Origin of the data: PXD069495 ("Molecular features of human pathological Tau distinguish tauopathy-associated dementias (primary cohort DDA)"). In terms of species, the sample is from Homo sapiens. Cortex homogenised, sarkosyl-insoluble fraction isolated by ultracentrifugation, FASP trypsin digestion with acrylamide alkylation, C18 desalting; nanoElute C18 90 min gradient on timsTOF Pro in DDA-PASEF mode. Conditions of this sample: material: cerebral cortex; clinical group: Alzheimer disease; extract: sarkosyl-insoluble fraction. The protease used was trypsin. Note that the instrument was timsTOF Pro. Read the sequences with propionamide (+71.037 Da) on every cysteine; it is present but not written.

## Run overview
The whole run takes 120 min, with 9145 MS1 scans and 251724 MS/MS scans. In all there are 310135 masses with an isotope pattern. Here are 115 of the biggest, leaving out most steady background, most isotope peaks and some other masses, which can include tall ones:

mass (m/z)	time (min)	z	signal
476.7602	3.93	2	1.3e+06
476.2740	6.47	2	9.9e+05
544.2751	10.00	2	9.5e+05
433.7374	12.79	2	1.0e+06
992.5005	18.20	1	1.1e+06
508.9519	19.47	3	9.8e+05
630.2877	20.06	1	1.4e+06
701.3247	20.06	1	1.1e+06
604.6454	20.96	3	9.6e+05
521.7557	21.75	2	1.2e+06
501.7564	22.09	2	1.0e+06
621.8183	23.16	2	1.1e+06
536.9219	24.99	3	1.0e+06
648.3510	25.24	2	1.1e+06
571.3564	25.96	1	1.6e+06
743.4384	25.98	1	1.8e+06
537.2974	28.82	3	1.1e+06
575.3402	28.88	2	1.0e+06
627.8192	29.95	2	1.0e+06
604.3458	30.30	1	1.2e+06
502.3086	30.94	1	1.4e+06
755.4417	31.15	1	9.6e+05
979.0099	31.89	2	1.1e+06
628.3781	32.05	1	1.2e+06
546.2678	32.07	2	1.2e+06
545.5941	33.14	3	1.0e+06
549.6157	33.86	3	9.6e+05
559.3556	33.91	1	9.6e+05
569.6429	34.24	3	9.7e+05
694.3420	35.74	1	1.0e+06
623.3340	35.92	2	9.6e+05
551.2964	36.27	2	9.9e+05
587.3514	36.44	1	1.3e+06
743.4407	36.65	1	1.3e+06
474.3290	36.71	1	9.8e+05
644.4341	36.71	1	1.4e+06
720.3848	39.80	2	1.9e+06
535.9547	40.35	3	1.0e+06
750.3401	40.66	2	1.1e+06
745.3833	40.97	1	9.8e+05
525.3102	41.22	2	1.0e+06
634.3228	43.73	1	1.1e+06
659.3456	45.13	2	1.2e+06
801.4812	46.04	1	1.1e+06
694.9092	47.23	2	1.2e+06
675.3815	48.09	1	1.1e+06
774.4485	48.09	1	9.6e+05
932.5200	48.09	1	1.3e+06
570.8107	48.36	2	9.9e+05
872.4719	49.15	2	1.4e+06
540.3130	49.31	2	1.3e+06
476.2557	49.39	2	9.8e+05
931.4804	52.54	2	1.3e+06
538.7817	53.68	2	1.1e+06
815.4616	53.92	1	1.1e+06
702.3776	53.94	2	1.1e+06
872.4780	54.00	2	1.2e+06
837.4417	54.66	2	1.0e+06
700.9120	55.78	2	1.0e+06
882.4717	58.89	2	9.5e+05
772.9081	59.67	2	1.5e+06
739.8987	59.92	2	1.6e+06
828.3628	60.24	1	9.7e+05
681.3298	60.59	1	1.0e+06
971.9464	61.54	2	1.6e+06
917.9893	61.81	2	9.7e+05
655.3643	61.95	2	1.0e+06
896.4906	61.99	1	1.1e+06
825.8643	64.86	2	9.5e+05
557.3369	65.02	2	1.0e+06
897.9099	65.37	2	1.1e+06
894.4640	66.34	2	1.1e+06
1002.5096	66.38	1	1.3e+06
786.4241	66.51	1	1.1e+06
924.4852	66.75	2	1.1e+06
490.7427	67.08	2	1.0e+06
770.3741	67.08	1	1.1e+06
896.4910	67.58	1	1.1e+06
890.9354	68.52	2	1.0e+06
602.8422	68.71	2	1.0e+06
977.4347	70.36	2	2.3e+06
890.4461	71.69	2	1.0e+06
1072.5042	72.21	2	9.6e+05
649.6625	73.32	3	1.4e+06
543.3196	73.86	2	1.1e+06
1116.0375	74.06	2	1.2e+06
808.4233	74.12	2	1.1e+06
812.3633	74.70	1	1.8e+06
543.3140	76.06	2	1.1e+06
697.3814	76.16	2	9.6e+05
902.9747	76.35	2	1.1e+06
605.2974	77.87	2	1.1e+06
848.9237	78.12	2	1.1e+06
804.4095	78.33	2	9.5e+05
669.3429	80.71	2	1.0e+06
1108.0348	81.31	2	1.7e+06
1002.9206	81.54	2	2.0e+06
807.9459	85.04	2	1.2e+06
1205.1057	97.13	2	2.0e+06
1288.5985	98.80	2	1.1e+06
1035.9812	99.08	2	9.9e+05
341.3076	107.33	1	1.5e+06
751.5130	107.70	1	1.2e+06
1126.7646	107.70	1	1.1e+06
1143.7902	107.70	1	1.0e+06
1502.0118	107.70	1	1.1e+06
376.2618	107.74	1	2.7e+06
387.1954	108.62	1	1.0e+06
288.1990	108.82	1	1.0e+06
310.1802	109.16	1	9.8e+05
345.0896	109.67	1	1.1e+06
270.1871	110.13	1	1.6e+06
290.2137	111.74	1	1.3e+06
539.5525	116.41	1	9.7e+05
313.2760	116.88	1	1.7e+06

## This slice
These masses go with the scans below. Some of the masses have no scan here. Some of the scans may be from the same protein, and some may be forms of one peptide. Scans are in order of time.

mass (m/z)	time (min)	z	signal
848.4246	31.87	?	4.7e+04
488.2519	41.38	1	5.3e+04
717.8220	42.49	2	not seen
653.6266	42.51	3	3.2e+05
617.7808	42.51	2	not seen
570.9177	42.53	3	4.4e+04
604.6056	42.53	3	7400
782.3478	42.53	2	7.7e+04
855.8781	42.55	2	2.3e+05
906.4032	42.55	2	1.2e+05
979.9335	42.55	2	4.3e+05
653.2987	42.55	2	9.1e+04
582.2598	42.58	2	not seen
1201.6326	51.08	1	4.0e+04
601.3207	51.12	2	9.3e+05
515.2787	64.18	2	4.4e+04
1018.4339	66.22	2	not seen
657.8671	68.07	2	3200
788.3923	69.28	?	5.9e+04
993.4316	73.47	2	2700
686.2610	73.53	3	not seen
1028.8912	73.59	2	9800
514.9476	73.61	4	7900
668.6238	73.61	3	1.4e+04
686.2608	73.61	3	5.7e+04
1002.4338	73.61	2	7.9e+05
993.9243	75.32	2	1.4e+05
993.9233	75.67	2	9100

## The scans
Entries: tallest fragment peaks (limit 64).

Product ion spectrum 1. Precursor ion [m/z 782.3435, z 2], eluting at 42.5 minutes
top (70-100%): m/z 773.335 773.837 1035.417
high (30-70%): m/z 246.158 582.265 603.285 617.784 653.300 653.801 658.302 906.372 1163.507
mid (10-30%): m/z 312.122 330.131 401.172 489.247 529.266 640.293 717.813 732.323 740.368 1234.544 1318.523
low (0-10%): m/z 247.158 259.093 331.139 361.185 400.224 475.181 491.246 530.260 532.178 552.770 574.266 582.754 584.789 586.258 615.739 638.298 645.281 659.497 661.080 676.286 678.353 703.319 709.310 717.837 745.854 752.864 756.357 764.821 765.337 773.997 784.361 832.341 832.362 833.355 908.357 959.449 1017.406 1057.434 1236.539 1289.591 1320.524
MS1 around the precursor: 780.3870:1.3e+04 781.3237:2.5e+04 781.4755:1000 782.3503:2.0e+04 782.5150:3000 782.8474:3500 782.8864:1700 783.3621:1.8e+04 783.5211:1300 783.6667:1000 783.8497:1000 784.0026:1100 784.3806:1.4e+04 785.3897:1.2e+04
Ion assignments: 246.158 -> y2; 259.093 -> b2; 312.122 -> b3-H2O; 330.131 -> b3; 361.185 -> y3; 401.172 -> b4; 489.247 -> y4; 529.266 -> b5; 582.265 -> y9++; 586.258 -> y5-NH3; 603.285 -> y5; 617.784 -> y10++; 640.293 -> b6-H2O; 653.300 -> y11++; 658.302 -> b6; 709.310 -> y12-NH3++; 717.813 -> y12++; 732.323 -> y6; 773.335 -> prec-H2O++; 773.837 -> prec-NH3++; 832.341 -> b7; 906.372 -> y7; 1017.406 -> y8-H2O; 1035.417 -> y8; 1057.434 -> b9-H2O; 1163.507 -> y9; 1234.544 -> y10; 1318.523 -> b11
Likeliest peptide: EEAAKECENQDAR
Confidence in the match: confident
Source protein: Versican core protein (VCAN, P13611)

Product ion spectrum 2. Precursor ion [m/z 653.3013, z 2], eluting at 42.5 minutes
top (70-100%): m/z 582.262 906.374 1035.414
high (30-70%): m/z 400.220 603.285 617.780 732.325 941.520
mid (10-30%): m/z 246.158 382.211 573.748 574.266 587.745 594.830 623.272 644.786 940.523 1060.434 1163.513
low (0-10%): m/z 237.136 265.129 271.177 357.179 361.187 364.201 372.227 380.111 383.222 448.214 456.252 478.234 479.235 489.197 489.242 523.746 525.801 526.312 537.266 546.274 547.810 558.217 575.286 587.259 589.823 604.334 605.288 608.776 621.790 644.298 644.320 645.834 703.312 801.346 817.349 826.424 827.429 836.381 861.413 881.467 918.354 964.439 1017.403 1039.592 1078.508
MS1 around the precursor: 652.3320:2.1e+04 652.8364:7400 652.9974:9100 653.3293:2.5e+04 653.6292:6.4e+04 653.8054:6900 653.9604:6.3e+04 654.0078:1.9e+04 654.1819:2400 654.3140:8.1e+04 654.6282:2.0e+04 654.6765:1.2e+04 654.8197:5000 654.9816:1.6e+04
Relative to scan 1, this peptide measures about 258.08 Da lighter. Shared peaks include scan 1's y4, y5, y6, y7, y8, y9, y9++ and y10++. Moved by the same mass: scan 1's b5 to 271.177 (b3 here), b6 to 400.220 (b4 here), b7 to 574.266 (b5 here), b11 to 1060.434 (b9 here).
Ion assignments: 246.158 -> y2; 271.177 -> b3; 361.187 -> y3; 372.227 -> a4; 382.211 -> b4-H2O; 400.220 -> b4; 489.242 -> y4; 546.274 -> a5; 573.748 -> y9-NH3++; 574.266 -> b5; 582.262 -> y9++; 603.285 -> y5; 608.776 -> y10-H2O++; 617.780 -> y10++; 644.298 -> prec-H2O++; 644.786 -> prec-NH3++; 703.312 -> b6; 732.325 -> y6; 817.349 -> b7; 906.374 -> y7; 1017.403 -> y8-H2O; 1035.414 -> y8; 1060.434 -> b9; 1163.513 -> y9
Likeliest peptide: AAKECENQDAR
Confidence in the match: confident
Source protein: Versican core protein (VCAN, P13611)

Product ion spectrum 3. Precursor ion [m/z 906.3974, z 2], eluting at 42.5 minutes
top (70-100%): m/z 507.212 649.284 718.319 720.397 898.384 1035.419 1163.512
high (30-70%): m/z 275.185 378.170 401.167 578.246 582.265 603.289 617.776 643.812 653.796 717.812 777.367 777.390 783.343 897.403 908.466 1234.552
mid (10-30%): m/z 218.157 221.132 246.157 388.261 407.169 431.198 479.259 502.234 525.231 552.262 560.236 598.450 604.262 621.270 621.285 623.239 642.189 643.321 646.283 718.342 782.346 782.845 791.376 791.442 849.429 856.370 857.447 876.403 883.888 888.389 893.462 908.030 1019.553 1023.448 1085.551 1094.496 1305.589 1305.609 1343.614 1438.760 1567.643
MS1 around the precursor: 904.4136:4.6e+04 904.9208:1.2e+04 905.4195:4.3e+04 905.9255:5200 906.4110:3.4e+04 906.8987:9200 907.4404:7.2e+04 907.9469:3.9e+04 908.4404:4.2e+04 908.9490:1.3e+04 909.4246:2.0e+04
Compared with scan 1, the neutral mass is about 248.11 Da heavier. The two peak together, so the shorter may have broken off the longer in the ion source. Shared peaks include scan 1's y2, y5, y8, y9, y9++, y10, y10++ and y12++. Moved by the same mass: that scan's b2 to 507.212 (b4 here), b3 to 578.246 (b5 here), b4 to 649.284 (b6 here), b5 to 777.367 (b7 here).
Ion assignments: 221.132 -> a2; 246.157 -> y2; 378.170 -> b3; 401.167 -> internal EEAA; 507.212 -> b4; 560.236 -> b5-H2O; 578.246 -> b5; 582.265 -> y9++; 603.289 -> y5; 617.776 -> y10++; 621.285 -> a6; 649.284 -> b6; 717.812 -> y12++; 718.319 -> y12++ M+1; 777.367 -> b7; 782.346 -> y13++; 782.845 -> y13++ M+1; 783.343 -> y13++ M+2; 897.403 -> prec-H2O++; 1035.419 -> y8; 1163.512 -> y9; 1234.552 -> y10; 1305.589 -> y11
Likeliest peptide: TFEEAAKECENQDAR
Confidence in the match: confident
Source protein: Versican core protein (VCAN, P13611)

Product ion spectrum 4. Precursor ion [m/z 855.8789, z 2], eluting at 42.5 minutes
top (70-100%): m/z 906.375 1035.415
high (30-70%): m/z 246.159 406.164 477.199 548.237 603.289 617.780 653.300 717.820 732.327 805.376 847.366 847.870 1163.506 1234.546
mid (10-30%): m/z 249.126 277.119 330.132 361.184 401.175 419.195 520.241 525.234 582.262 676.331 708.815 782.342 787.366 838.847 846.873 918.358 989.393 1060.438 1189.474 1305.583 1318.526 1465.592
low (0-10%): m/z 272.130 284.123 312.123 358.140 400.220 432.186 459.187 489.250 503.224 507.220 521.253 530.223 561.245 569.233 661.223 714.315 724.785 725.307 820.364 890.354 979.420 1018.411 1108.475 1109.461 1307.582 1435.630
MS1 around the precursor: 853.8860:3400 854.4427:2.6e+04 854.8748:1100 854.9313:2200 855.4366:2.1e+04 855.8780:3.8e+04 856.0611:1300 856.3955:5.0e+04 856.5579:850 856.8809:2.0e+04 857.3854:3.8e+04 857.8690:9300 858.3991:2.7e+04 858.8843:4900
Relative to scan 3, this peptide measures about 101.04 Da lighter. The two peak together, so the shorter may have broken off the longer in the ion source. The peaks in common include scan 3's y8, y9, y9++, y10, y10++, y11, y12++ and y13++. Shifted by that mass: scan 3's b5 to 477.199 (b4 here), b6 to 548.237 (b5 here), b7 to 676.331 (b6 here).
Ion assignments: 246.159 -> y2; 249.126 -> a2; 277.119 -> b2; 330.132 -> internal EEA; 361.184 -> y3; 400.220 -> internal EAAK; 406.164 -> b3; 459.187 -> b4-H2O; 477.199 -> b4; 489.250 -> y4; 520.241 -> a5; 530.223 -> b5-H2O; 548.237 -> b5; 582.262 -> y9++; 603.289 -> y5; 617.780 -> y10++; 653.300 -> y11++; 676.331 -> b6; 708.815 -> y12-H2O++; 714.315 -> y6-H2O; 717.820 -> y12++; 724.785 -> b12-NH3++; 732.327 -> y6; 782.342 -> y13++; 787.366 -> b7-H2O; 805.376 -> b7; 846.873 -> prec-H2O++; 847.366 -> prec-NH3++; 847.870 -> prec-NH3++ M+1; 906.375 -> y7; 979.420 -> b8; 1035.415 -> y8; 1108.475 -> b9; 1163.506 -> y9; 1234.546 -> y10; 1305.583 -> y11; 1465.592 -> b12
Likeliest peptide: FEEAAKECENQDAR
Confidence in the match: confident
Source protein: Versican core protein (VCAN, P13611)

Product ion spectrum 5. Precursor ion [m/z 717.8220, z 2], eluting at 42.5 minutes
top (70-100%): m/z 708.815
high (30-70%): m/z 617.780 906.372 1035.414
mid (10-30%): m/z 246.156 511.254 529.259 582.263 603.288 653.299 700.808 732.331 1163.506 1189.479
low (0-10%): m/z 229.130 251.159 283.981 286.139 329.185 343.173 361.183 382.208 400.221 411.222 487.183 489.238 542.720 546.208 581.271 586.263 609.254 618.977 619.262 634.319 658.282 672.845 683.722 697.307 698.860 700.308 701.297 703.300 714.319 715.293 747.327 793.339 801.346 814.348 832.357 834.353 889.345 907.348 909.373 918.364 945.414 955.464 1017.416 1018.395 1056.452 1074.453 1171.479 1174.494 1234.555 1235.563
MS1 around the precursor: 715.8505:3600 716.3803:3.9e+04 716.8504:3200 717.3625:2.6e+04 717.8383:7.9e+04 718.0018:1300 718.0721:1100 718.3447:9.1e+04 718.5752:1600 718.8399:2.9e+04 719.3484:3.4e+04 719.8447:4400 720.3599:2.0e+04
Against scan 2, the neutral mass is about 129.04 Da heavier. The peaks in common include that scan's y4, y5, y6, y7, y8, y9, y9++ and y10++. Shifted by that mass: scan 2's b3 to 400.221 (b4 here), b4 to 529.259 (b5 here), b5 to 703.300 (b6 here), b6 to 832.357 (b7 here), b9 to 1189.479 (b10 here).
Ion assignments: 229.130 -> y2-NH3; 246.156 -> y2; 329.185 -> internal AKE; 343.173 -> y3-H2O; 361.183 -> y3; 382.208 -> b4-H2O; 400.221 -> b4; 489.238 -> y4; 511.254 -> b5-H2O; 529.259 -> b5; 582.263 -> y9++; 586.263 -> y5-NH3; 603.288 -> y5; 609.254 -> y10-NH3++; 617.780 -> y10++; 653.299 -> y11++; 703.300 -> b6; 708.815 -> prec-H2O++; 714.319 -> y6-H2O; 715.293 -> y6-NH3; 732.331 -> y6; 814.348 -> b7-H2O; 832.357 -> b7; 889.345 -> y7-NH3; 906.372 -> y7; 1017.416 -> y8-H2O; 1018.395 -> y8-NH3; 1035.414 -> y8; 1056.452 -> b9-H2O; 1074.453 -> b9; 1163.506 -> y9; 1171.479 -> b10-H2O; 1189.479 -> b10; 1234.555 -> y10; 1235.563 -> y10 M+1
Likeliest peptide: EAAKECENQDAR
Confidence in the match: confident
Source protein: Versican core protein (VCAN, P13611)

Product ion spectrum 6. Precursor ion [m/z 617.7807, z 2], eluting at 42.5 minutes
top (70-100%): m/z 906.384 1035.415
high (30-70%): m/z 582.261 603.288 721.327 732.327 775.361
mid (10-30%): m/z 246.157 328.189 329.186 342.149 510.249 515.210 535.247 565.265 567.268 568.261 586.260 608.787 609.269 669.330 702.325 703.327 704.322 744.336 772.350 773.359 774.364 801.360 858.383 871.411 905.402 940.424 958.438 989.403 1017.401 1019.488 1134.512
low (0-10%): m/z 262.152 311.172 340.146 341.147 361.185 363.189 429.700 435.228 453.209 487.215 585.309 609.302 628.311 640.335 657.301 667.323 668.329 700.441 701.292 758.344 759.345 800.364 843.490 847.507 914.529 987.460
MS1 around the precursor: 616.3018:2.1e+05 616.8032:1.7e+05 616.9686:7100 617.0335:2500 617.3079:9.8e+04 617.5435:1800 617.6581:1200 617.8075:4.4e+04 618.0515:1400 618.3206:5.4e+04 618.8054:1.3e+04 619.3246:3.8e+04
Against scan 2, this peptide measures about 71.04 Da lighter. Recurring here: scan 2's y2, y3, y5, y6, y7, y8 and y9++. Shifted by that mass: that scan's b4 to 329.186 (b3 here), b9 to 989.403 (b8 here).
Ion assignments: 246.157 -> y2; 311.172 -> b3-H2O; 329.186 -> b3; 361.185 -> y3; 582.261 -> y9++; 586.260 -> y5-NH3; 603.288 -> y5; 609.269 -> prec-NH3++; 732.327 -> y6; 906.384 -> y7; 989.403 -> b8; 1017.401 -> y8-H2O; 1035.415 -> y8
Likeliest peptide: AKECENQDAR
Confidence in the match: confident
Source protein: Versican core protein (VCAN, P13611)

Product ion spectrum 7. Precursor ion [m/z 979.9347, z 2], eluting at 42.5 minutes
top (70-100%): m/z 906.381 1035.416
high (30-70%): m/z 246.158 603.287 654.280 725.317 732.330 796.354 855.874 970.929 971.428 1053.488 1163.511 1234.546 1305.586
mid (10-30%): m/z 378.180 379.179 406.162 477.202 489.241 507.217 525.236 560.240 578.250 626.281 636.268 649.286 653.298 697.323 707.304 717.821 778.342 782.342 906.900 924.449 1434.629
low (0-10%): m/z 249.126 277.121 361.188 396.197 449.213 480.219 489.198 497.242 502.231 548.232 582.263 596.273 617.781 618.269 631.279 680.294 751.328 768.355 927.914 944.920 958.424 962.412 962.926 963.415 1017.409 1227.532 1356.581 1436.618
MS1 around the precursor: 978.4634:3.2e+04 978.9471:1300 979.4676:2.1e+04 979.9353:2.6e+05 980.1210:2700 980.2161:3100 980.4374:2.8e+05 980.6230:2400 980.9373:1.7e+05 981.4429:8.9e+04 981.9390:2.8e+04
Against scan 3, this peptide measures about 147.07 Da heavier. The two peak together, so the shorter may have broken off the longer in the ion source. Recurring here: scan 3's y8, y9, y9++, y10, y10++, y11, y12++ and y13++. Moved by the same mass: scan 3's b3 to 525.236 (b4 here), b4 to 654.280 (b5 here), b5 to 725.317 (b6 here), b6 to 796.354 (b7 here), b7 to 924.449 (b8 here).
Ion assignments: 246.158 -> y2; 249.126 -> b2; 277.121 -> internal FE; 361.188 -> y3; 378.180 -> b3-H2O; 396.197 -> b3; 406.162 -> internal FEE; 477.202 -> internal FEEA; 489.241 -> y4; 497.242 -> a4; 507.217 -> b4-H2O; 525.236 -> b4; 582.263 -> y9++; 603.287 -> y5; 617.781 -> y10++; 626.281 -> a5; 636.268 -> b5-H2O; 653.298 -> y11++; 654.280 -> b5; 697.323 -> a6; 707.304 -> b6-H2O; 717.821 -> y12++; 725.317 -> b6; 732.330 -> y6; 768.355 -> a7; 778.342 -> b7-H2O; 782.342 -> y13++; 796.354 -> b7; 855.874 -> y14++; 906.381 -> y7; 924.449 -> b8; 970.929 -> prec-H2O++; 971.428 -> prec-NH3++; 1017.409 -> y8-H2O; 1035.416 -> y8; 1053.488 -> b9; 1163.511 -> y9; 1227.532 -> b10; 1234.546 -> y10; 1305.586 -> y11; 1356.581 -> b11; 1434.629 -> y12
Likeliest peptide: FTFEEAAKECENQDAR
Confidence in the match: confident
Source protein: Versican core protein (VCAN, P13611)

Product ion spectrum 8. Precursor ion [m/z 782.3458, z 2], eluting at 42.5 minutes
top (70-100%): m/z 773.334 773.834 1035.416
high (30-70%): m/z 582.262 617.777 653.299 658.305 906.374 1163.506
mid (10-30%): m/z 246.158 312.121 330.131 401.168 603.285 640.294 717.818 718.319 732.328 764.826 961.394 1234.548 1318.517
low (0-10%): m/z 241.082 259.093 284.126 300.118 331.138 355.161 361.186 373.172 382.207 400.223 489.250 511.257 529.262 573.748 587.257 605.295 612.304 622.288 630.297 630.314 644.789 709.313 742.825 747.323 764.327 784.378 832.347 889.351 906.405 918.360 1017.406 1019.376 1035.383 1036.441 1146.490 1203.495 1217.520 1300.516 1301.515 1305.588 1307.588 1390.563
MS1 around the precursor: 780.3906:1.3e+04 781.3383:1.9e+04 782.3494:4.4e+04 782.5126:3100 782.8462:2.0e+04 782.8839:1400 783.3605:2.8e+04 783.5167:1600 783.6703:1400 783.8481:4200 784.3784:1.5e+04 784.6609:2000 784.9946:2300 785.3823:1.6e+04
Same precursor as scan 1 and at about the same time. Shared peaks include that scan's y7, y8, y9, y9++, y10, y10++, y11++ and y12++.
Ion assignments: 241.082 -> b2-H2O; 246.158 -> y2; 259.093 -> b2; 312.121 -> b3-H2O; 330.131 -> b3; 361.186 -> y3; 373.172 -> a4; 400.223 -> internal EAAK; 401.168 -> b4; 511.257 -> b5-H2O; 529.262 -> b5; 573.748 -> y9-NH3++; 582.262 -> y9++; 603.285 -> y5; 617.777 -> y10++; 630.314 -> a6; 640.294 -> b6-H2O; 644.789 -> y11-NH3++; 653.299 -> y11++; 658.305 -> b6; 709.313 -> y12-NH3++; 717.818 -> y12++; 718.319 -> y12++ M+1; 732.328 -> y6; 773.334 -> prec-H2O++; 773.834 -> prec-NH3++; 832.347 -> b7; 889.351 -> y7-NH3; 906.374 -> y7; 961.394 -> b8; 1017.406 -> y8-H2O; 1035.416 -> y8; 1146.490 -> y9-NH3; 1163.506 -> y9; 1203.495 -> b10; 1217.520 -> y10-NH3; 1234.548 -> y10; 1300.516 -> b11-H2O; 1301.515 -> b11-H2O M+1; 1305.588 -> y11; 1318.517 -> b11
Likeliest peptide: EEAAKECENQDAR
Confidence in the match: confident
Source protein: Versican core protein (VCAN, P13611)

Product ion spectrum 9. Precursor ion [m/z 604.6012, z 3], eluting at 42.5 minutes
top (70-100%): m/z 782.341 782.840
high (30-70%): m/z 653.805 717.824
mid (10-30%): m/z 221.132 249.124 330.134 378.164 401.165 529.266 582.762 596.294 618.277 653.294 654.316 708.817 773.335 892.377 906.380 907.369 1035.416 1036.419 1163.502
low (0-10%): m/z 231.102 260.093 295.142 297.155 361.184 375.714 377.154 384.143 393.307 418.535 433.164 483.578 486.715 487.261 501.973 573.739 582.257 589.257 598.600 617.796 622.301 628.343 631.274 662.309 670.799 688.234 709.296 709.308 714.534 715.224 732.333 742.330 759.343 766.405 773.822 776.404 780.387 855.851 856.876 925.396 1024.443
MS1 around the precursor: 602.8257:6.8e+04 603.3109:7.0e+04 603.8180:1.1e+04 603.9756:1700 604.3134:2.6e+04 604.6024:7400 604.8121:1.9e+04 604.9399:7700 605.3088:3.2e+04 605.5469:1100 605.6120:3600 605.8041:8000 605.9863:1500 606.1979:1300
Same neutral mass as scan 3, in a different charge state and at about the same time. Recurring here: that scan's b3, y8, y9, y9++, y12++ and y13++.
Ion assignments: 221.132 -> a2; 249.124 -> b2; 361.184 -> y3; 378.164 -> b3; 401.165 -> internal EEAA; 573.739 -> y9-NH3++; 582.257 -> y9++; 598.600 -> prec-H2O+++; 631.274 -> b6-H2O; 653.294 -> y11++; 708.817 -> y12-H2O++; 709.308 -> y12-NH3++; 717.824 -> y12++; 732.333 -> y6; 773.335 -> y13-H2O++; 773.822 -> y13-NH3++; 782.341 -> y13++; 782.840 -> y13++ M+1; 906.380 -> y7; 1035.416 -> y8; 1163.502 -> y9
Likeliest peptide: TFEEAAKECENQDAR
Confidence in the match: confident
Source protein: Versican core protein (VCAN, P13611)

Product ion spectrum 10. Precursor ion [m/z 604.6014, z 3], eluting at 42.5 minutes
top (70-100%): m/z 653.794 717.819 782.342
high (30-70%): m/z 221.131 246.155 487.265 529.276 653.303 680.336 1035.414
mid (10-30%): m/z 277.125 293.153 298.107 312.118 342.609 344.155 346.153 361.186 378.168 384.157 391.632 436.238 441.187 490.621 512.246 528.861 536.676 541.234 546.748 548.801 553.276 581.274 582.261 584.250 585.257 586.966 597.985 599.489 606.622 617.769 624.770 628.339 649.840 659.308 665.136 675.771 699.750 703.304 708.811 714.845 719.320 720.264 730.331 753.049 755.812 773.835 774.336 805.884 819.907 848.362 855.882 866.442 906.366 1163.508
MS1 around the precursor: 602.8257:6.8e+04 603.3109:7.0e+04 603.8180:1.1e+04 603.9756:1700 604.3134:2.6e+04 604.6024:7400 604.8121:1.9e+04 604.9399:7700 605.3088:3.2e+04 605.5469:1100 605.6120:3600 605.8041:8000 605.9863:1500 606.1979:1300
The same precursor as scan 9 and at about the same time. Recurring here: that scan's y3, y7, y8, y9, y9++, y11++, y12++ and y13++.
Ion assignments: 221.131 -> a2; 246.155 -> y2; 344.155 -> y3-NH3; 361.186 -> y3; 378.168 -> b3; 582.261 -> y9++; 617.769 -> y10++; 653.303 -> y11++; 708.811 -> y12-H2O++; 717.819 -> y12++; 773.835 -> y13-NH3++; 774.336 -> y13-NH3++ M+1; 782.342 -> y13++; 855.882 -> y14++; 906.366 -> y7; 1035.414 -> y8; 1163.508 -> y9
Likeliest peptide: TFEEAAKECENQDAR
Confidence in the match: confident
Source protein: Versican core protein (VCAN, P13611)

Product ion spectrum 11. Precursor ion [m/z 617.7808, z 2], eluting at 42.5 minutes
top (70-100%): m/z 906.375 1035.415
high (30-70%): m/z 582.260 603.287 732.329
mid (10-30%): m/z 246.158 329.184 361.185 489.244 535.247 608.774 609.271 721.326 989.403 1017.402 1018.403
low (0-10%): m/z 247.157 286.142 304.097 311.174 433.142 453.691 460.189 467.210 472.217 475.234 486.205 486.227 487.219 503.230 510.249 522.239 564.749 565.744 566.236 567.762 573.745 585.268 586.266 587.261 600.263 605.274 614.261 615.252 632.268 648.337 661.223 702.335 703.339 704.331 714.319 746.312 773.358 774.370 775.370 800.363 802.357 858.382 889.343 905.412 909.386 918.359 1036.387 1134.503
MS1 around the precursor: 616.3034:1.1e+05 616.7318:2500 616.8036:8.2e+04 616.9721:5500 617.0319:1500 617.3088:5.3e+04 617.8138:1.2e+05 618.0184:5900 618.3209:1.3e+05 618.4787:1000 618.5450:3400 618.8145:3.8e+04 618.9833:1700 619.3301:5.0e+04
The same precursor as scan 6 and at about the same time. Shared peaks include that scan's b8, y2, y3, y5, y6, y7, y8 and y9++.
Ion assignments: 246.158 -> y2; 304.097 -> internal EC; 311.174 -> b3-H2O; 329.184 -> b3; 361.185 -> y3; 433.142 -> internal ECE; 453.691 -> y7++; 472.217 -> y4-NH3; 475.234 -> a4; 486.205 -> b4-NH3; 489.244 -> y4; 503.230 -> b4; 573.745 -> y9-NH3++; 582.260 -> y9++; 585.268 -> y5-H2O; 586.266 -> y5-NH3; 603.287 -> y5; 608.774 -> prec-H2O++; 609.271 -> prec-NH3++; 614.261 -> b5-H2O; 615.252 -> b5-NH3; 632.268 -> b5; 714.319 -> y6-H2O; 732.329 -> y6; 746.312 -> b6; 889.343 -> y7-NH3; 906.375 -> y7; 989.403 -> b8; 1017.402 -> y8-H2O; 1018.403 -> y8-NH3; 1035.415 -> y8
Likeliest peptide: AKECENQDAR
Confidence in the match: confident
Source protein: Versican core protein (VCAN, P13611)

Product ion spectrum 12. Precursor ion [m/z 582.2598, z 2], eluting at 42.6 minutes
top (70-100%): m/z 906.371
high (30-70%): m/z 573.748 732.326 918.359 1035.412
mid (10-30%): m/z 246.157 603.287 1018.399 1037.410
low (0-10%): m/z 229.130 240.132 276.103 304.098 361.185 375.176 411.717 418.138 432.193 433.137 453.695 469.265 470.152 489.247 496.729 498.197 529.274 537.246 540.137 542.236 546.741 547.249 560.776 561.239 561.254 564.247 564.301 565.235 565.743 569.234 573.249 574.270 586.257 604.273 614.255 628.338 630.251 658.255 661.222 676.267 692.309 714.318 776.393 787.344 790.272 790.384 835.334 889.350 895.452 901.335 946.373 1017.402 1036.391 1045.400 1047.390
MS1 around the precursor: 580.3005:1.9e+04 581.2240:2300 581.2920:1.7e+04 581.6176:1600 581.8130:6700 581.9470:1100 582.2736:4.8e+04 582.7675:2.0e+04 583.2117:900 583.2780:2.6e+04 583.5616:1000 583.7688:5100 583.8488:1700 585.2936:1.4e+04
Relative to scan 6, this peptide measures about 71.04 Da lighter. Shared peaks include scan 6's y2, y3, y5, y6, y7 and y8. Moved by the same mass: scan 6's b8 to 918.359 (b7 here).
Ion assignments: 229.130 -> y2-NH3; 240.132 -> b2-H2O; 246.157 -> y2; 276.103 -> internal EC-CO; 304.098 -> internal EC; 361.185 -> y3; 418.138 -> internal CEN; 432.193 -> b3; 453.695 -> y7++; 489.247 -> y4; 561.239 -> b4; 573.249 -> prec-H2O++; 573.748 -> prec-NH3++; 586.257 -> y5-NH3; 603.287 -> y5; 658.255 -> b5-NH3; 714.318 -> y6-H2O; 732.326 -> y6; 889.350 -> y7-NH3; 901.335 -> b7-NH3; 906.371 -> y7; 918.359 -> b7; 1017.402 -> y8-H2O; 1018.399 -> y8-NH3; 1035.412 -> y8
Likeliest peptide: KECENQDAR
Confidence in the match: confident
Source protein: Versican core protein (VCAN, P13611)

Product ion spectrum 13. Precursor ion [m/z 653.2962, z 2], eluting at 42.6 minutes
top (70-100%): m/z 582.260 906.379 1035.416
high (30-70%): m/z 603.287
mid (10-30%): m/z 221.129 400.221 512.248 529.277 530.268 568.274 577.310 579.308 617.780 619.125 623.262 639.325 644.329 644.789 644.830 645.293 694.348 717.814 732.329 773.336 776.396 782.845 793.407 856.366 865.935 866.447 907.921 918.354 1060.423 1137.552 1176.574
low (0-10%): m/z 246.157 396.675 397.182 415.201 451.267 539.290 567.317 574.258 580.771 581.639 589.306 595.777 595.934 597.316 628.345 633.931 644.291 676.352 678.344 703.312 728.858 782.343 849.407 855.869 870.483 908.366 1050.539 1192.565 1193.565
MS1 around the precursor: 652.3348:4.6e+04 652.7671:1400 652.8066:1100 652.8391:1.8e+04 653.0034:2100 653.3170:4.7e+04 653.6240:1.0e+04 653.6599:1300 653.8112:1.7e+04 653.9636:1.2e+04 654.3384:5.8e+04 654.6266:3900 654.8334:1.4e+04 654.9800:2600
Same precursor as scan 2 and at about the same time. Recurring here: scan 2's b9, y2, y5, y6, y7, y8, y9++ and y10++.
Ion assignments: 246.157 -> y2; 400.221 -> b4; 574.258 -> b5; 582.260 -> y9++; 603.287 -> y5; 617.780 -> y10++; 644.291 -> prec-H2O++; 644.789 -> prec-NH3++; 645.293 -> prec-NH3++ M+1; 703.312 -> b6; 732.329 -> y6; 906.379 -> y7; 1035.416 -> y8; 1060.423 -> b9
Likeliest peptide: AAKECENQDAR
Confidence in the match: confident
Source protein: Versican core protein (VCAN, P13611)

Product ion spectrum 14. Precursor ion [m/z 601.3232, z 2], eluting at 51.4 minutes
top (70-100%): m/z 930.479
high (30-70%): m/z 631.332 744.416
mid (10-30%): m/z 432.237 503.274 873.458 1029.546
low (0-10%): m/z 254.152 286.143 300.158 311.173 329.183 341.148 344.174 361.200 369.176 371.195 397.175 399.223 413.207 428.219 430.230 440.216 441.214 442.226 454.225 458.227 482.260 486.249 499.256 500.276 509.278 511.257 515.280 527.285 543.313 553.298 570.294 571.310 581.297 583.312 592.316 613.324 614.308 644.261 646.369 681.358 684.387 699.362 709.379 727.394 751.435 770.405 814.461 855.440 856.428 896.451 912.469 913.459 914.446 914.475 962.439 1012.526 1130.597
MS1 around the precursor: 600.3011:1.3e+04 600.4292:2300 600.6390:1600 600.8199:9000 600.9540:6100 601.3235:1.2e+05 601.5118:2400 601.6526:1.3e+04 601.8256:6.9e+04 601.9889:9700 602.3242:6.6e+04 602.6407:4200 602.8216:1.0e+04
Ion assignments: 254.152 -> b3-H2O; 286.143 -> internal VGE; 300.158 -> internal GEL; 311.173 -> b4-H2O; 329.183 -> b4; 344.174 -> y2-NH3; 361.200 -> y2; 371.195 -> internal ELQ; 399.223 -> internal VGEL; 430.230 -> a5; 432.237 -> y3; 440.216 -> b5-H2O; 458.227 -> b5; 486.249 -> y4-NH3; 503.274 -> y4; 515.280 -> y9++; 543.313 -> a6; 553.298 -> b6-H2O; 571.310 -> b6; 592.316 -> prec-H2O++; 614.308 -> y5-NH3; 631.332 -> y5; 681.358 -> b7-H2O; 699.362 -> b7; 727.394 -> y6-NH3; 744.416 -> y6; 770.405 -> b8; 856.428 -> y7-NH3; 873.458 -> y7; 912.469 -> y8-H2O; 913.459 -> y8-NH3; 930.479 -> y8; 1012.526 -> y9-NH3; 1029.546 -> y9; 1130.597 -> y10
Likeliest peptide: ATVGELQAAWR
Confidence in the match: confident
Source protein: Versican core protein (VCAN, P13611)

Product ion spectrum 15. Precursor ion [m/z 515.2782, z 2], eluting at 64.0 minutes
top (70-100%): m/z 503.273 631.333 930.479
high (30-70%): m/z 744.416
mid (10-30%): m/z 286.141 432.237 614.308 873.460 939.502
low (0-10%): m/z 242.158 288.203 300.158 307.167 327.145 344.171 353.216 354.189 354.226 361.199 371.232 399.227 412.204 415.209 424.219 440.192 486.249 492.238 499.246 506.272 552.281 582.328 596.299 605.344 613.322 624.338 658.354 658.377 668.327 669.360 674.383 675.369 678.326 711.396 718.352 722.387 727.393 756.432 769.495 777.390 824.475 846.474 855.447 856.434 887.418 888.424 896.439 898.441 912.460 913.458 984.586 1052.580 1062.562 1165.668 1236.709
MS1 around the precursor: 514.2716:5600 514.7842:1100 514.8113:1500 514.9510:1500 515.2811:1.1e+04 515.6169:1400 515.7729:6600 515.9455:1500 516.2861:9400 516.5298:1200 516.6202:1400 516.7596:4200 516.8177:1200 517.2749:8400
Against scan 14, the neutral mass is about 172.09 Da lighter. Shared peaks include that scan's y2, y3, y4, y5, y6, y7 and y8. Shifted by that mass: scan 14's b5 to 286.141 (b3 here), b6 to 399.227 (b4 here).
Ion assignments: 286.141 -> b3; 300.158 -> internal GEL; 344.171 -> y2-NH3; 361.199 -> y2; 371.232 -> a4; 399.227 -> b4; 415.209 -> y3-NH3; 432.237 -> y3; 486.249 -> y4-NH3; 503.273 -> y4; 506.272 -> prec-H2O++; 614.308 -> y5-NH3; 631.333 -> y5; 669.360 -> b7; 727.393 -> y6-NH3; 744.416 -> y6; 855.447 -> b8; 856.434 -> y7-NH3; 873.460 -> y7; 913.458 -> y8-NH3; 930.479 -> y8
Likeliest peptide: VGELQAAWR
Confidence in the match: confident
Source protein: Versican core protein (VCAN, P13611)

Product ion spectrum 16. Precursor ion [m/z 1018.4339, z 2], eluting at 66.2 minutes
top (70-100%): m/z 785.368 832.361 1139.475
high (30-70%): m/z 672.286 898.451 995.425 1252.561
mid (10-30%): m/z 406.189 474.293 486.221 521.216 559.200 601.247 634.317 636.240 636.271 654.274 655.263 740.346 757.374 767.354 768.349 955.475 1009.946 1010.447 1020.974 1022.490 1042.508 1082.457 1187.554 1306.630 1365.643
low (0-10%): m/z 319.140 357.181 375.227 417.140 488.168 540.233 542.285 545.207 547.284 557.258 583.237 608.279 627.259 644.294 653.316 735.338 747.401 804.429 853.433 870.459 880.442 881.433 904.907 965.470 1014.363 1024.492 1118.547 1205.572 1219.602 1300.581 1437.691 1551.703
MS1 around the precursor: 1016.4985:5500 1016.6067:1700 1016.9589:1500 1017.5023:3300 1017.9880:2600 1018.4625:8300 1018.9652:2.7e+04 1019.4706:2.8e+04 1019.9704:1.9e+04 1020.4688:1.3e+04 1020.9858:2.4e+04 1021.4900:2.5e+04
Ion assignments: 319.140 -> b3; 417.140 -> b4-NH3; 547.284 -> y5; 634.317 -> y6; 747.401 -> y7; 965.470 -> y8; 1014.363 -> b8; 1022.490 -> y9; 1300.581 -> y11
Likeliest peptide: NGFDQCDYGW(+31.99)LSDASVR
Confidence in the match: possible
Source protein: Versican core protein (VCAN, P13611), if the peptide is right

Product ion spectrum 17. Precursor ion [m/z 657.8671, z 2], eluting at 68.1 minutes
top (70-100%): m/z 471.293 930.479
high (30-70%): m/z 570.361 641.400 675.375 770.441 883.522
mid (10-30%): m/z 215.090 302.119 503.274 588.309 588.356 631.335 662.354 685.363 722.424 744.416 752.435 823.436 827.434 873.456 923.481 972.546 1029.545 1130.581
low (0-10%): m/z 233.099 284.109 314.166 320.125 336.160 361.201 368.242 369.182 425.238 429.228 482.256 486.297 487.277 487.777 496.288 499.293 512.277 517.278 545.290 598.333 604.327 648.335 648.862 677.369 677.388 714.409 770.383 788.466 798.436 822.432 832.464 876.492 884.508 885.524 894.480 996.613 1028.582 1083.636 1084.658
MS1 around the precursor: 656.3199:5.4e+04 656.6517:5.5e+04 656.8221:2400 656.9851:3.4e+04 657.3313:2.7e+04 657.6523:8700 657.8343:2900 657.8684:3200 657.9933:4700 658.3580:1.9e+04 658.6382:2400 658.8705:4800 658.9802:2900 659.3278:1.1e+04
Against scan 14, this peptide measures about 113.09 Da heavier. The peaks in common include scan 14's y2, y4, y5, y6, y7, y8, y9 and y10.
Ion assignments: 361.201 -> y2; 503.274 -> y4; 631.335 -> y5; 648.862 -> prec-H2O++; 744.416 -> y6; 873.456 -> y7; 930.479 -> y8; 1029.545 -> y9; 1130.581 -> y10
Likeliest peptide: LATVGELQAAWR
Confidence in the match: confident
Source protein: Versican core protein (VCAN, P13611)
Probable co-eluting peptide: MTSILEAVPQVK, 2+, precursor 658.37. Ions: 320.125 -> b3; 471.293 -> y4; 570.361 -> y5; 641.400 -> y6; 770.441 -> y7; 883.522 -> y8; 996.613 -> y9; 1083.636 -> y10

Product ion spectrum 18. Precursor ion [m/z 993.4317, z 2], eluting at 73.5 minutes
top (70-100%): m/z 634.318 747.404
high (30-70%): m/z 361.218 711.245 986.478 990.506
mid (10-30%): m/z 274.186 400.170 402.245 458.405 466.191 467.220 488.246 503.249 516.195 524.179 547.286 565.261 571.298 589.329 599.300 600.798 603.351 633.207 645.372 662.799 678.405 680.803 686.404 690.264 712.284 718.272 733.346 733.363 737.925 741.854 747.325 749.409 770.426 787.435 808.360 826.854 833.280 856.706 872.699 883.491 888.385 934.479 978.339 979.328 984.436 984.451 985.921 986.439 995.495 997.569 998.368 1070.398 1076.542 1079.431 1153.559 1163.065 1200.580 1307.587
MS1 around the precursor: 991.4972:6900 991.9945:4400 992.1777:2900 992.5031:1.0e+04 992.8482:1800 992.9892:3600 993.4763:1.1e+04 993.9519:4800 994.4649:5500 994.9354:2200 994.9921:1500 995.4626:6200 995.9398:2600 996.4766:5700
Ion assignments: 274.186 -> y2; 361.218 -> y3; 547.286 -> y5; 634.318 -> y6; 690.264 -> a6; 718.272 -> b6; 747.404 -> y7; 833.280 -> b7; 978.339 -> b8-H2O; 979.328 -> b8-NH3; 984.436 -> prec-H2O++; 990.506 -> y9; 1153.559 -> y10
Likeliest peptide: NGFD(-18.01)QCDYGWLSDASVR
Confidence in the match: possible
Lower-ranked matches: NGFDQCD(-18.01)YGWLSDASVR - unlikely
Positional isomers that this scan does not fully resolve.
Source protein: Versican core protein (VCAN, P13611)

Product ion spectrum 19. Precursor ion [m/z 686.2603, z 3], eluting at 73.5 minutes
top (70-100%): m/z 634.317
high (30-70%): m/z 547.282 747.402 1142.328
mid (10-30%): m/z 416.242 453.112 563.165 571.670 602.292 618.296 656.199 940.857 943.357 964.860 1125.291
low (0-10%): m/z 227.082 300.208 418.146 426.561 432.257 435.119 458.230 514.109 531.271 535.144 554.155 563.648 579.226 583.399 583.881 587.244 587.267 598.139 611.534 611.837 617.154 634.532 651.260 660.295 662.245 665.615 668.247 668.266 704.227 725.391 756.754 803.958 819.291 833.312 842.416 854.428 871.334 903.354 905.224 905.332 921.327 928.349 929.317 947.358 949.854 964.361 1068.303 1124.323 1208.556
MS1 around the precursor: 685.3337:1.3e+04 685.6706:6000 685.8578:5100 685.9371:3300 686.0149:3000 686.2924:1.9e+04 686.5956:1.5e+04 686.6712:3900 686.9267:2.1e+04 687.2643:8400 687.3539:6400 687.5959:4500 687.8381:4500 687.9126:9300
Ion assignments: 432.257 -> y4; 547.282 -> y5; 634.317 -> y6; 747.402 -> y7; 943.357 -> y15++
Likeliest peptide: NGFDQCDYGWLSDASVR + an iron(III) ion in place of three protons (+52.911 Da) (site open)
Confidence in the match: possible
Source protein: Versican core protein (VCAN, P13611), if the peptide is right

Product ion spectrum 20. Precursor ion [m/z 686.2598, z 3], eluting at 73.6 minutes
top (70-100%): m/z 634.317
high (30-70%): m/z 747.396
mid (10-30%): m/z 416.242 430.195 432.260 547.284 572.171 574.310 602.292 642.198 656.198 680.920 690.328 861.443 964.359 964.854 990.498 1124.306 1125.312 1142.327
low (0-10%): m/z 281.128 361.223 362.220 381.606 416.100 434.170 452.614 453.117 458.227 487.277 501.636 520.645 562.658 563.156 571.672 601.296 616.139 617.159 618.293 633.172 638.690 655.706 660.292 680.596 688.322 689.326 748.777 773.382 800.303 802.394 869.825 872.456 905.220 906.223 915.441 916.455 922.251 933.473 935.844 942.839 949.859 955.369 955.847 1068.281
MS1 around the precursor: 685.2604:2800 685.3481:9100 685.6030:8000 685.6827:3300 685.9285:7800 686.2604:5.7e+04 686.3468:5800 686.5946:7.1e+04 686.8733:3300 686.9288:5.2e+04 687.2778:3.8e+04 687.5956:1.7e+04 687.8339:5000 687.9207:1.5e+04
Ion assignments: 361.223 -> y3; 432.260 -> y4; 434.170 -> b4; 547.284 -> y5; 634.317 -> y6; 680.596 -> prec-NH3+++; 747.396 -> y7; 869.825 -> y14++; 916.455 -> y8-NH3; 933.473 -> y8; 990.498 -> y9; 1124.306 -> b9; 1125.312 -> b9 M+1
Likeliest peptide: NGFDQCDYGWLSDASVR with an iron(III) ion in place of three protons (+52.911 Da) (unlocalised)
Confidence in the match: probable
Source protein: Versican core protein (VCAN, P13611)

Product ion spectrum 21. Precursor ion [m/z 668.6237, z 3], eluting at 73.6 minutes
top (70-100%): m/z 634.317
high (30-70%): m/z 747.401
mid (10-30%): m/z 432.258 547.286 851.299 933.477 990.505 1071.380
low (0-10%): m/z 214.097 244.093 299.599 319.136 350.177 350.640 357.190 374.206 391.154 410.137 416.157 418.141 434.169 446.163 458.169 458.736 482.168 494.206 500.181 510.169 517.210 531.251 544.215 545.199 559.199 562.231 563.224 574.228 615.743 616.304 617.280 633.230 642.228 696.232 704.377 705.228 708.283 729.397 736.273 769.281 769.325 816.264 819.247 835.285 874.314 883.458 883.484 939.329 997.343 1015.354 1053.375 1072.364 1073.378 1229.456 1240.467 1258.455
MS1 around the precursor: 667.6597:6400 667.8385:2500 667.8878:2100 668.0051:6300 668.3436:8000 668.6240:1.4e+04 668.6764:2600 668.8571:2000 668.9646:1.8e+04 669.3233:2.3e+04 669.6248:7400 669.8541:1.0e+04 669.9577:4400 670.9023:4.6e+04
Against scan 20, this peptide measures about 52.91 Da lighter. Recurring here: scan 20's b4, y4, y5, y6, y7, y8 and y9. Moved by the same mass: that scan's b9 to 1071.380.
Ion assignments: 244.093 -> internal DQ; 319.136 -> b3; 374.206 -> y7++; 416.157 -> b4-H2O; 418.141 -> internal DQC; 432.258 -> y4; 434.169 -> b4; 458.736 -> y8-NH3++; 510.169 -> internal CDYG; 544.215 -> b5-H2O; 545.199 -> b5-NH3; 547.286 -> y5; 562.231 -> b5; 616.304 -> y6-H2O; 634.317 -> y6; 708.283 -> a6; 729.397 -> y7-H2O; 736.273 -> b6; 747.401 -> y7; 851.299 -> b7; 933.477 -> y8; 990.505 -> y9; 997.343 -> b8-NH3; 1053.375 -> b9-H2O; 1071.380 -> b9
Likeliest peptide: NGFDQCDYGWLSDASVR
Confidence in the match: confident
Source protein: Versican core protein (VCAN, P13611)

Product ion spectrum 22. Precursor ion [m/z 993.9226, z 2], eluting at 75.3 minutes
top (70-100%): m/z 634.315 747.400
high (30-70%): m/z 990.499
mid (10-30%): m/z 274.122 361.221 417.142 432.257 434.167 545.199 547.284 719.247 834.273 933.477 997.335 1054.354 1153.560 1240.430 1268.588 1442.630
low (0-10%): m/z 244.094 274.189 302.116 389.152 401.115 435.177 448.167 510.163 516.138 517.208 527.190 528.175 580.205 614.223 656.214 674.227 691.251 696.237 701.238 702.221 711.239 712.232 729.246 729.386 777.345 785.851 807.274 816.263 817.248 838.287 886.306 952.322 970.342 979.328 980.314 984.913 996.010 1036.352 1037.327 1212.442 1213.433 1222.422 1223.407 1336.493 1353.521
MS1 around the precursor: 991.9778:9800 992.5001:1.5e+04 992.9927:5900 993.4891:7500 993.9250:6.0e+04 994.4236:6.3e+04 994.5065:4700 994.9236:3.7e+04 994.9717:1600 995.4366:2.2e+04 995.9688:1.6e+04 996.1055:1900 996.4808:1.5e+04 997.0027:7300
Against scan 21, the neutral mass is about 17.02 Da lighter. Recurring here: scan 21's y4, y5, y6, y7, y8 and y9. Moved by the same mass: that scan's b3 to 302.116, b4 to 417.142, b5 to 545.199, b6 to 719.247, b7 to 834.273.
Ion assignments: 244.094 -> internal DQ; 274.122 -> a3; 274.189 -> y2; 302.116 -> b3; 361.221 -> y3; 417.142 -> b4; 432.257 -> y4; 510.163 -> internal CDYG; 517.208 -> a5; 527.190 -> b5-H2O; 528.175 -> b5-NH3; 545.199 -> b5; 547.284 -> y5; 634.315 -> y6; 691.251 -> a6; 701.238 -> b6-H2O; 702.221 -> b6-NH3; 719.247 -> b6; 729.386 -> y7-H2O; 747.400 -> y7; 777.345 -> y13-NH3++; 785.851 -> y13++; 816.263 -> b7-H2O; 817.248 -> b7-NH3; 834.273 -> b7; 933.477 -> y8; 979.328 -> b8-H2O; 980.314 -> b8-NH3; 984.913 -> prec-H2O++; 990.499 -> y9; 997.335 -> b8; 1036.352 -> b9-H2O; 1037.327 -> b9-NH3; 1054.354 -> b9; 1153.560 -> y10; 1212.442 -> a10; 1222.422 -> b10-H2O; 1223.407 -> b10-NH3; 1240.430 -> b10; 1268.588 -> y11; 1336.493 -> b11-NH3; 1353.521 -> b11; 1442.630 -> y12
Likeliest peptide: N(-17.03)GFDQCDYGWLSDASVR
Confidence in the match: possible
Lower-ranked matches: NGFDQ(-17.03)CDYGWLSDASVR - unlikely
Positional isomers that this scan does not fully resolve.
Source protein: Versican core protein (VCAN, P13611), if the peptide is right

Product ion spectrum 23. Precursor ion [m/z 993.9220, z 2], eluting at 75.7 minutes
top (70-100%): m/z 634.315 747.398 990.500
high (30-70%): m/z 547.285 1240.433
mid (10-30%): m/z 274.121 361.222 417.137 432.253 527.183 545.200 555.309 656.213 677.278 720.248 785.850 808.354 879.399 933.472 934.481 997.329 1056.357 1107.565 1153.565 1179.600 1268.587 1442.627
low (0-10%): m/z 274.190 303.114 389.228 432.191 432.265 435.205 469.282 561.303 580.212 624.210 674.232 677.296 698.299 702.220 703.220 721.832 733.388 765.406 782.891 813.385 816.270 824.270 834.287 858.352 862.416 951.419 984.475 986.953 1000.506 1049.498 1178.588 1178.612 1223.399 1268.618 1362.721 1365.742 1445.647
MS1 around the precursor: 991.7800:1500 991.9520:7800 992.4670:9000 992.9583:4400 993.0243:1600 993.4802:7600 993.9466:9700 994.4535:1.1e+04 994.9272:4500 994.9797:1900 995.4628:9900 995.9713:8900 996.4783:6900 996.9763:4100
Relative to scan 21, the neutral mass is about 17.02 Da lighter. Shared peaks include that scan's y4, y5, y6, y7, y8 and y9. Moved by the same mass: scan 21's b5 to 545.200, b7 to 834.287.
Ion assignments: 274.121 -> a3; 274.190 -> y2; 303.114 -> internal QC; 361.222 -> y3; 417.137 -> b4; 432.253 -> y4; 527.183 -> b5-H2O; 545.200 -> b5; 547.285 -> y5; 634.315 -> y6; 702.220 -> b6-NH3; 721.832 -> y12++; 747.398 -> y7; 785.850 -> y13++; 816.270 -> b7-H2O; 834.287 -> b7; 933.472 -> y8; 934.481 -> y8 M+1; 990.500 -> y9; 997.329 -> b8; 1153.565 -> y10; 1223.399 -> b10-NH3; 1240.433 -> b10; 1268.587 -> y11; 1442.627 -> y12
Likeliest peptide: N(-17.03)GFDQCDYGWLSDASVR
Confidence in the match: likely
Source protein: Versican core protein (VCAN, P13611), if the peptide is right

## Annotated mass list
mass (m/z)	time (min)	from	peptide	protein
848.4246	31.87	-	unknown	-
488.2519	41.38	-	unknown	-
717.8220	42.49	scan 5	EAAKECENQDAR	VCAN
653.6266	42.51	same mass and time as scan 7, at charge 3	FTFEEAAKECENQDAR	VCAN
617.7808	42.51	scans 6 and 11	AKECENQDAR	VCAN
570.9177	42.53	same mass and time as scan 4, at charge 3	FEEAAKECENQDAR	VCAN
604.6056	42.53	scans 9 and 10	TFEEAAKECENQDAR	VCAN
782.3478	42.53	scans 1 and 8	EEAAKECENQDAR	VCAN
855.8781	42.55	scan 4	FEEAAKECENQDAR	VCAN
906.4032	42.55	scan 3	TFEEAAKECENQDAR	VCAN
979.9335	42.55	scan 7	FTFEEAAKECENQDAR	VCAN
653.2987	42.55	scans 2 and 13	AAKECENQDAR	VCAN
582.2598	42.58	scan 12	KECENQDAR	VCAN
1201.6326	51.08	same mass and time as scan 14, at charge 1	ATVGELQAAWR	VCAN
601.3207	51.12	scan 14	ATVGELQAAWR	VCAN
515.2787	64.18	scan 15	VGELQAAWR	VCAN
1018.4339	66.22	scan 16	NGFDQCDYGW(+31.99)LSDASVR (only a guess)	VCAN, if the peptide is right
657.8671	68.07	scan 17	LATVGELQAAWR	VCAN
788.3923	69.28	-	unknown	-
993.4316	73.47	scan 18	NGFD(-18.01)QCDYGWLSDASVR (site uncertain)	VCAN
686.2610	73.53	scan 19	NGFDQCDYGWLSDASVR with an iron(III) ion in place of three protons (+52.911 Da) (unlocalised) (only a guess)	VCAN, if the peptide is right
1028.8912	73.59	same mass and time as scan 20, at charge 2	NGFDQCDYGWLSDASVR and an iron(III) ion in place of three protons (+52.911 Da), position not fixed by the fragments	VCAN
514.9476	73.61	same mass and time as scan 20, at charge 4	NGFDQCDYGWLSDASVR with an iron(III) ion in place of three protons (+52.911 Da) (unlocalised)	VCAN
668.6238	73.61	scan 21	NGFDQCDYGWLSDASVR	VCAN
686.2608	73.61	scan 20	NGFDQCDYGWLSDASVR with an iron(III) ion in place of three protons (+52.911 Da); the site is not settled	VCAN
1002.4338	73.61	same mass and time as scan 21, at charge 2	NGFDQCDYGWLSDASVR	VCAN
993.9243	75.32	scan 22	N(-17.03)GFDQCDYGWLSDASVR (uncertain)	VCAN, if the peptide is right
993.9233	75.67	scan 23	N(-17.03)GFDQCDYGWLSDASVR (uncertain)	VCAN, if the peptide is right

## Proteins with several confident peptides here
- Scans 1, 2, 3, 4, 5, 6, 7, 8, 9, 10, 11, 12, 13, 14, 15, 17, 18, 20 and 21: 12 peptides of Versican core protein (VCAN, P13611). These scans cover residues 261-305 of its 3396 residues. Scans 16, 19, 22 and 23 may belong here too.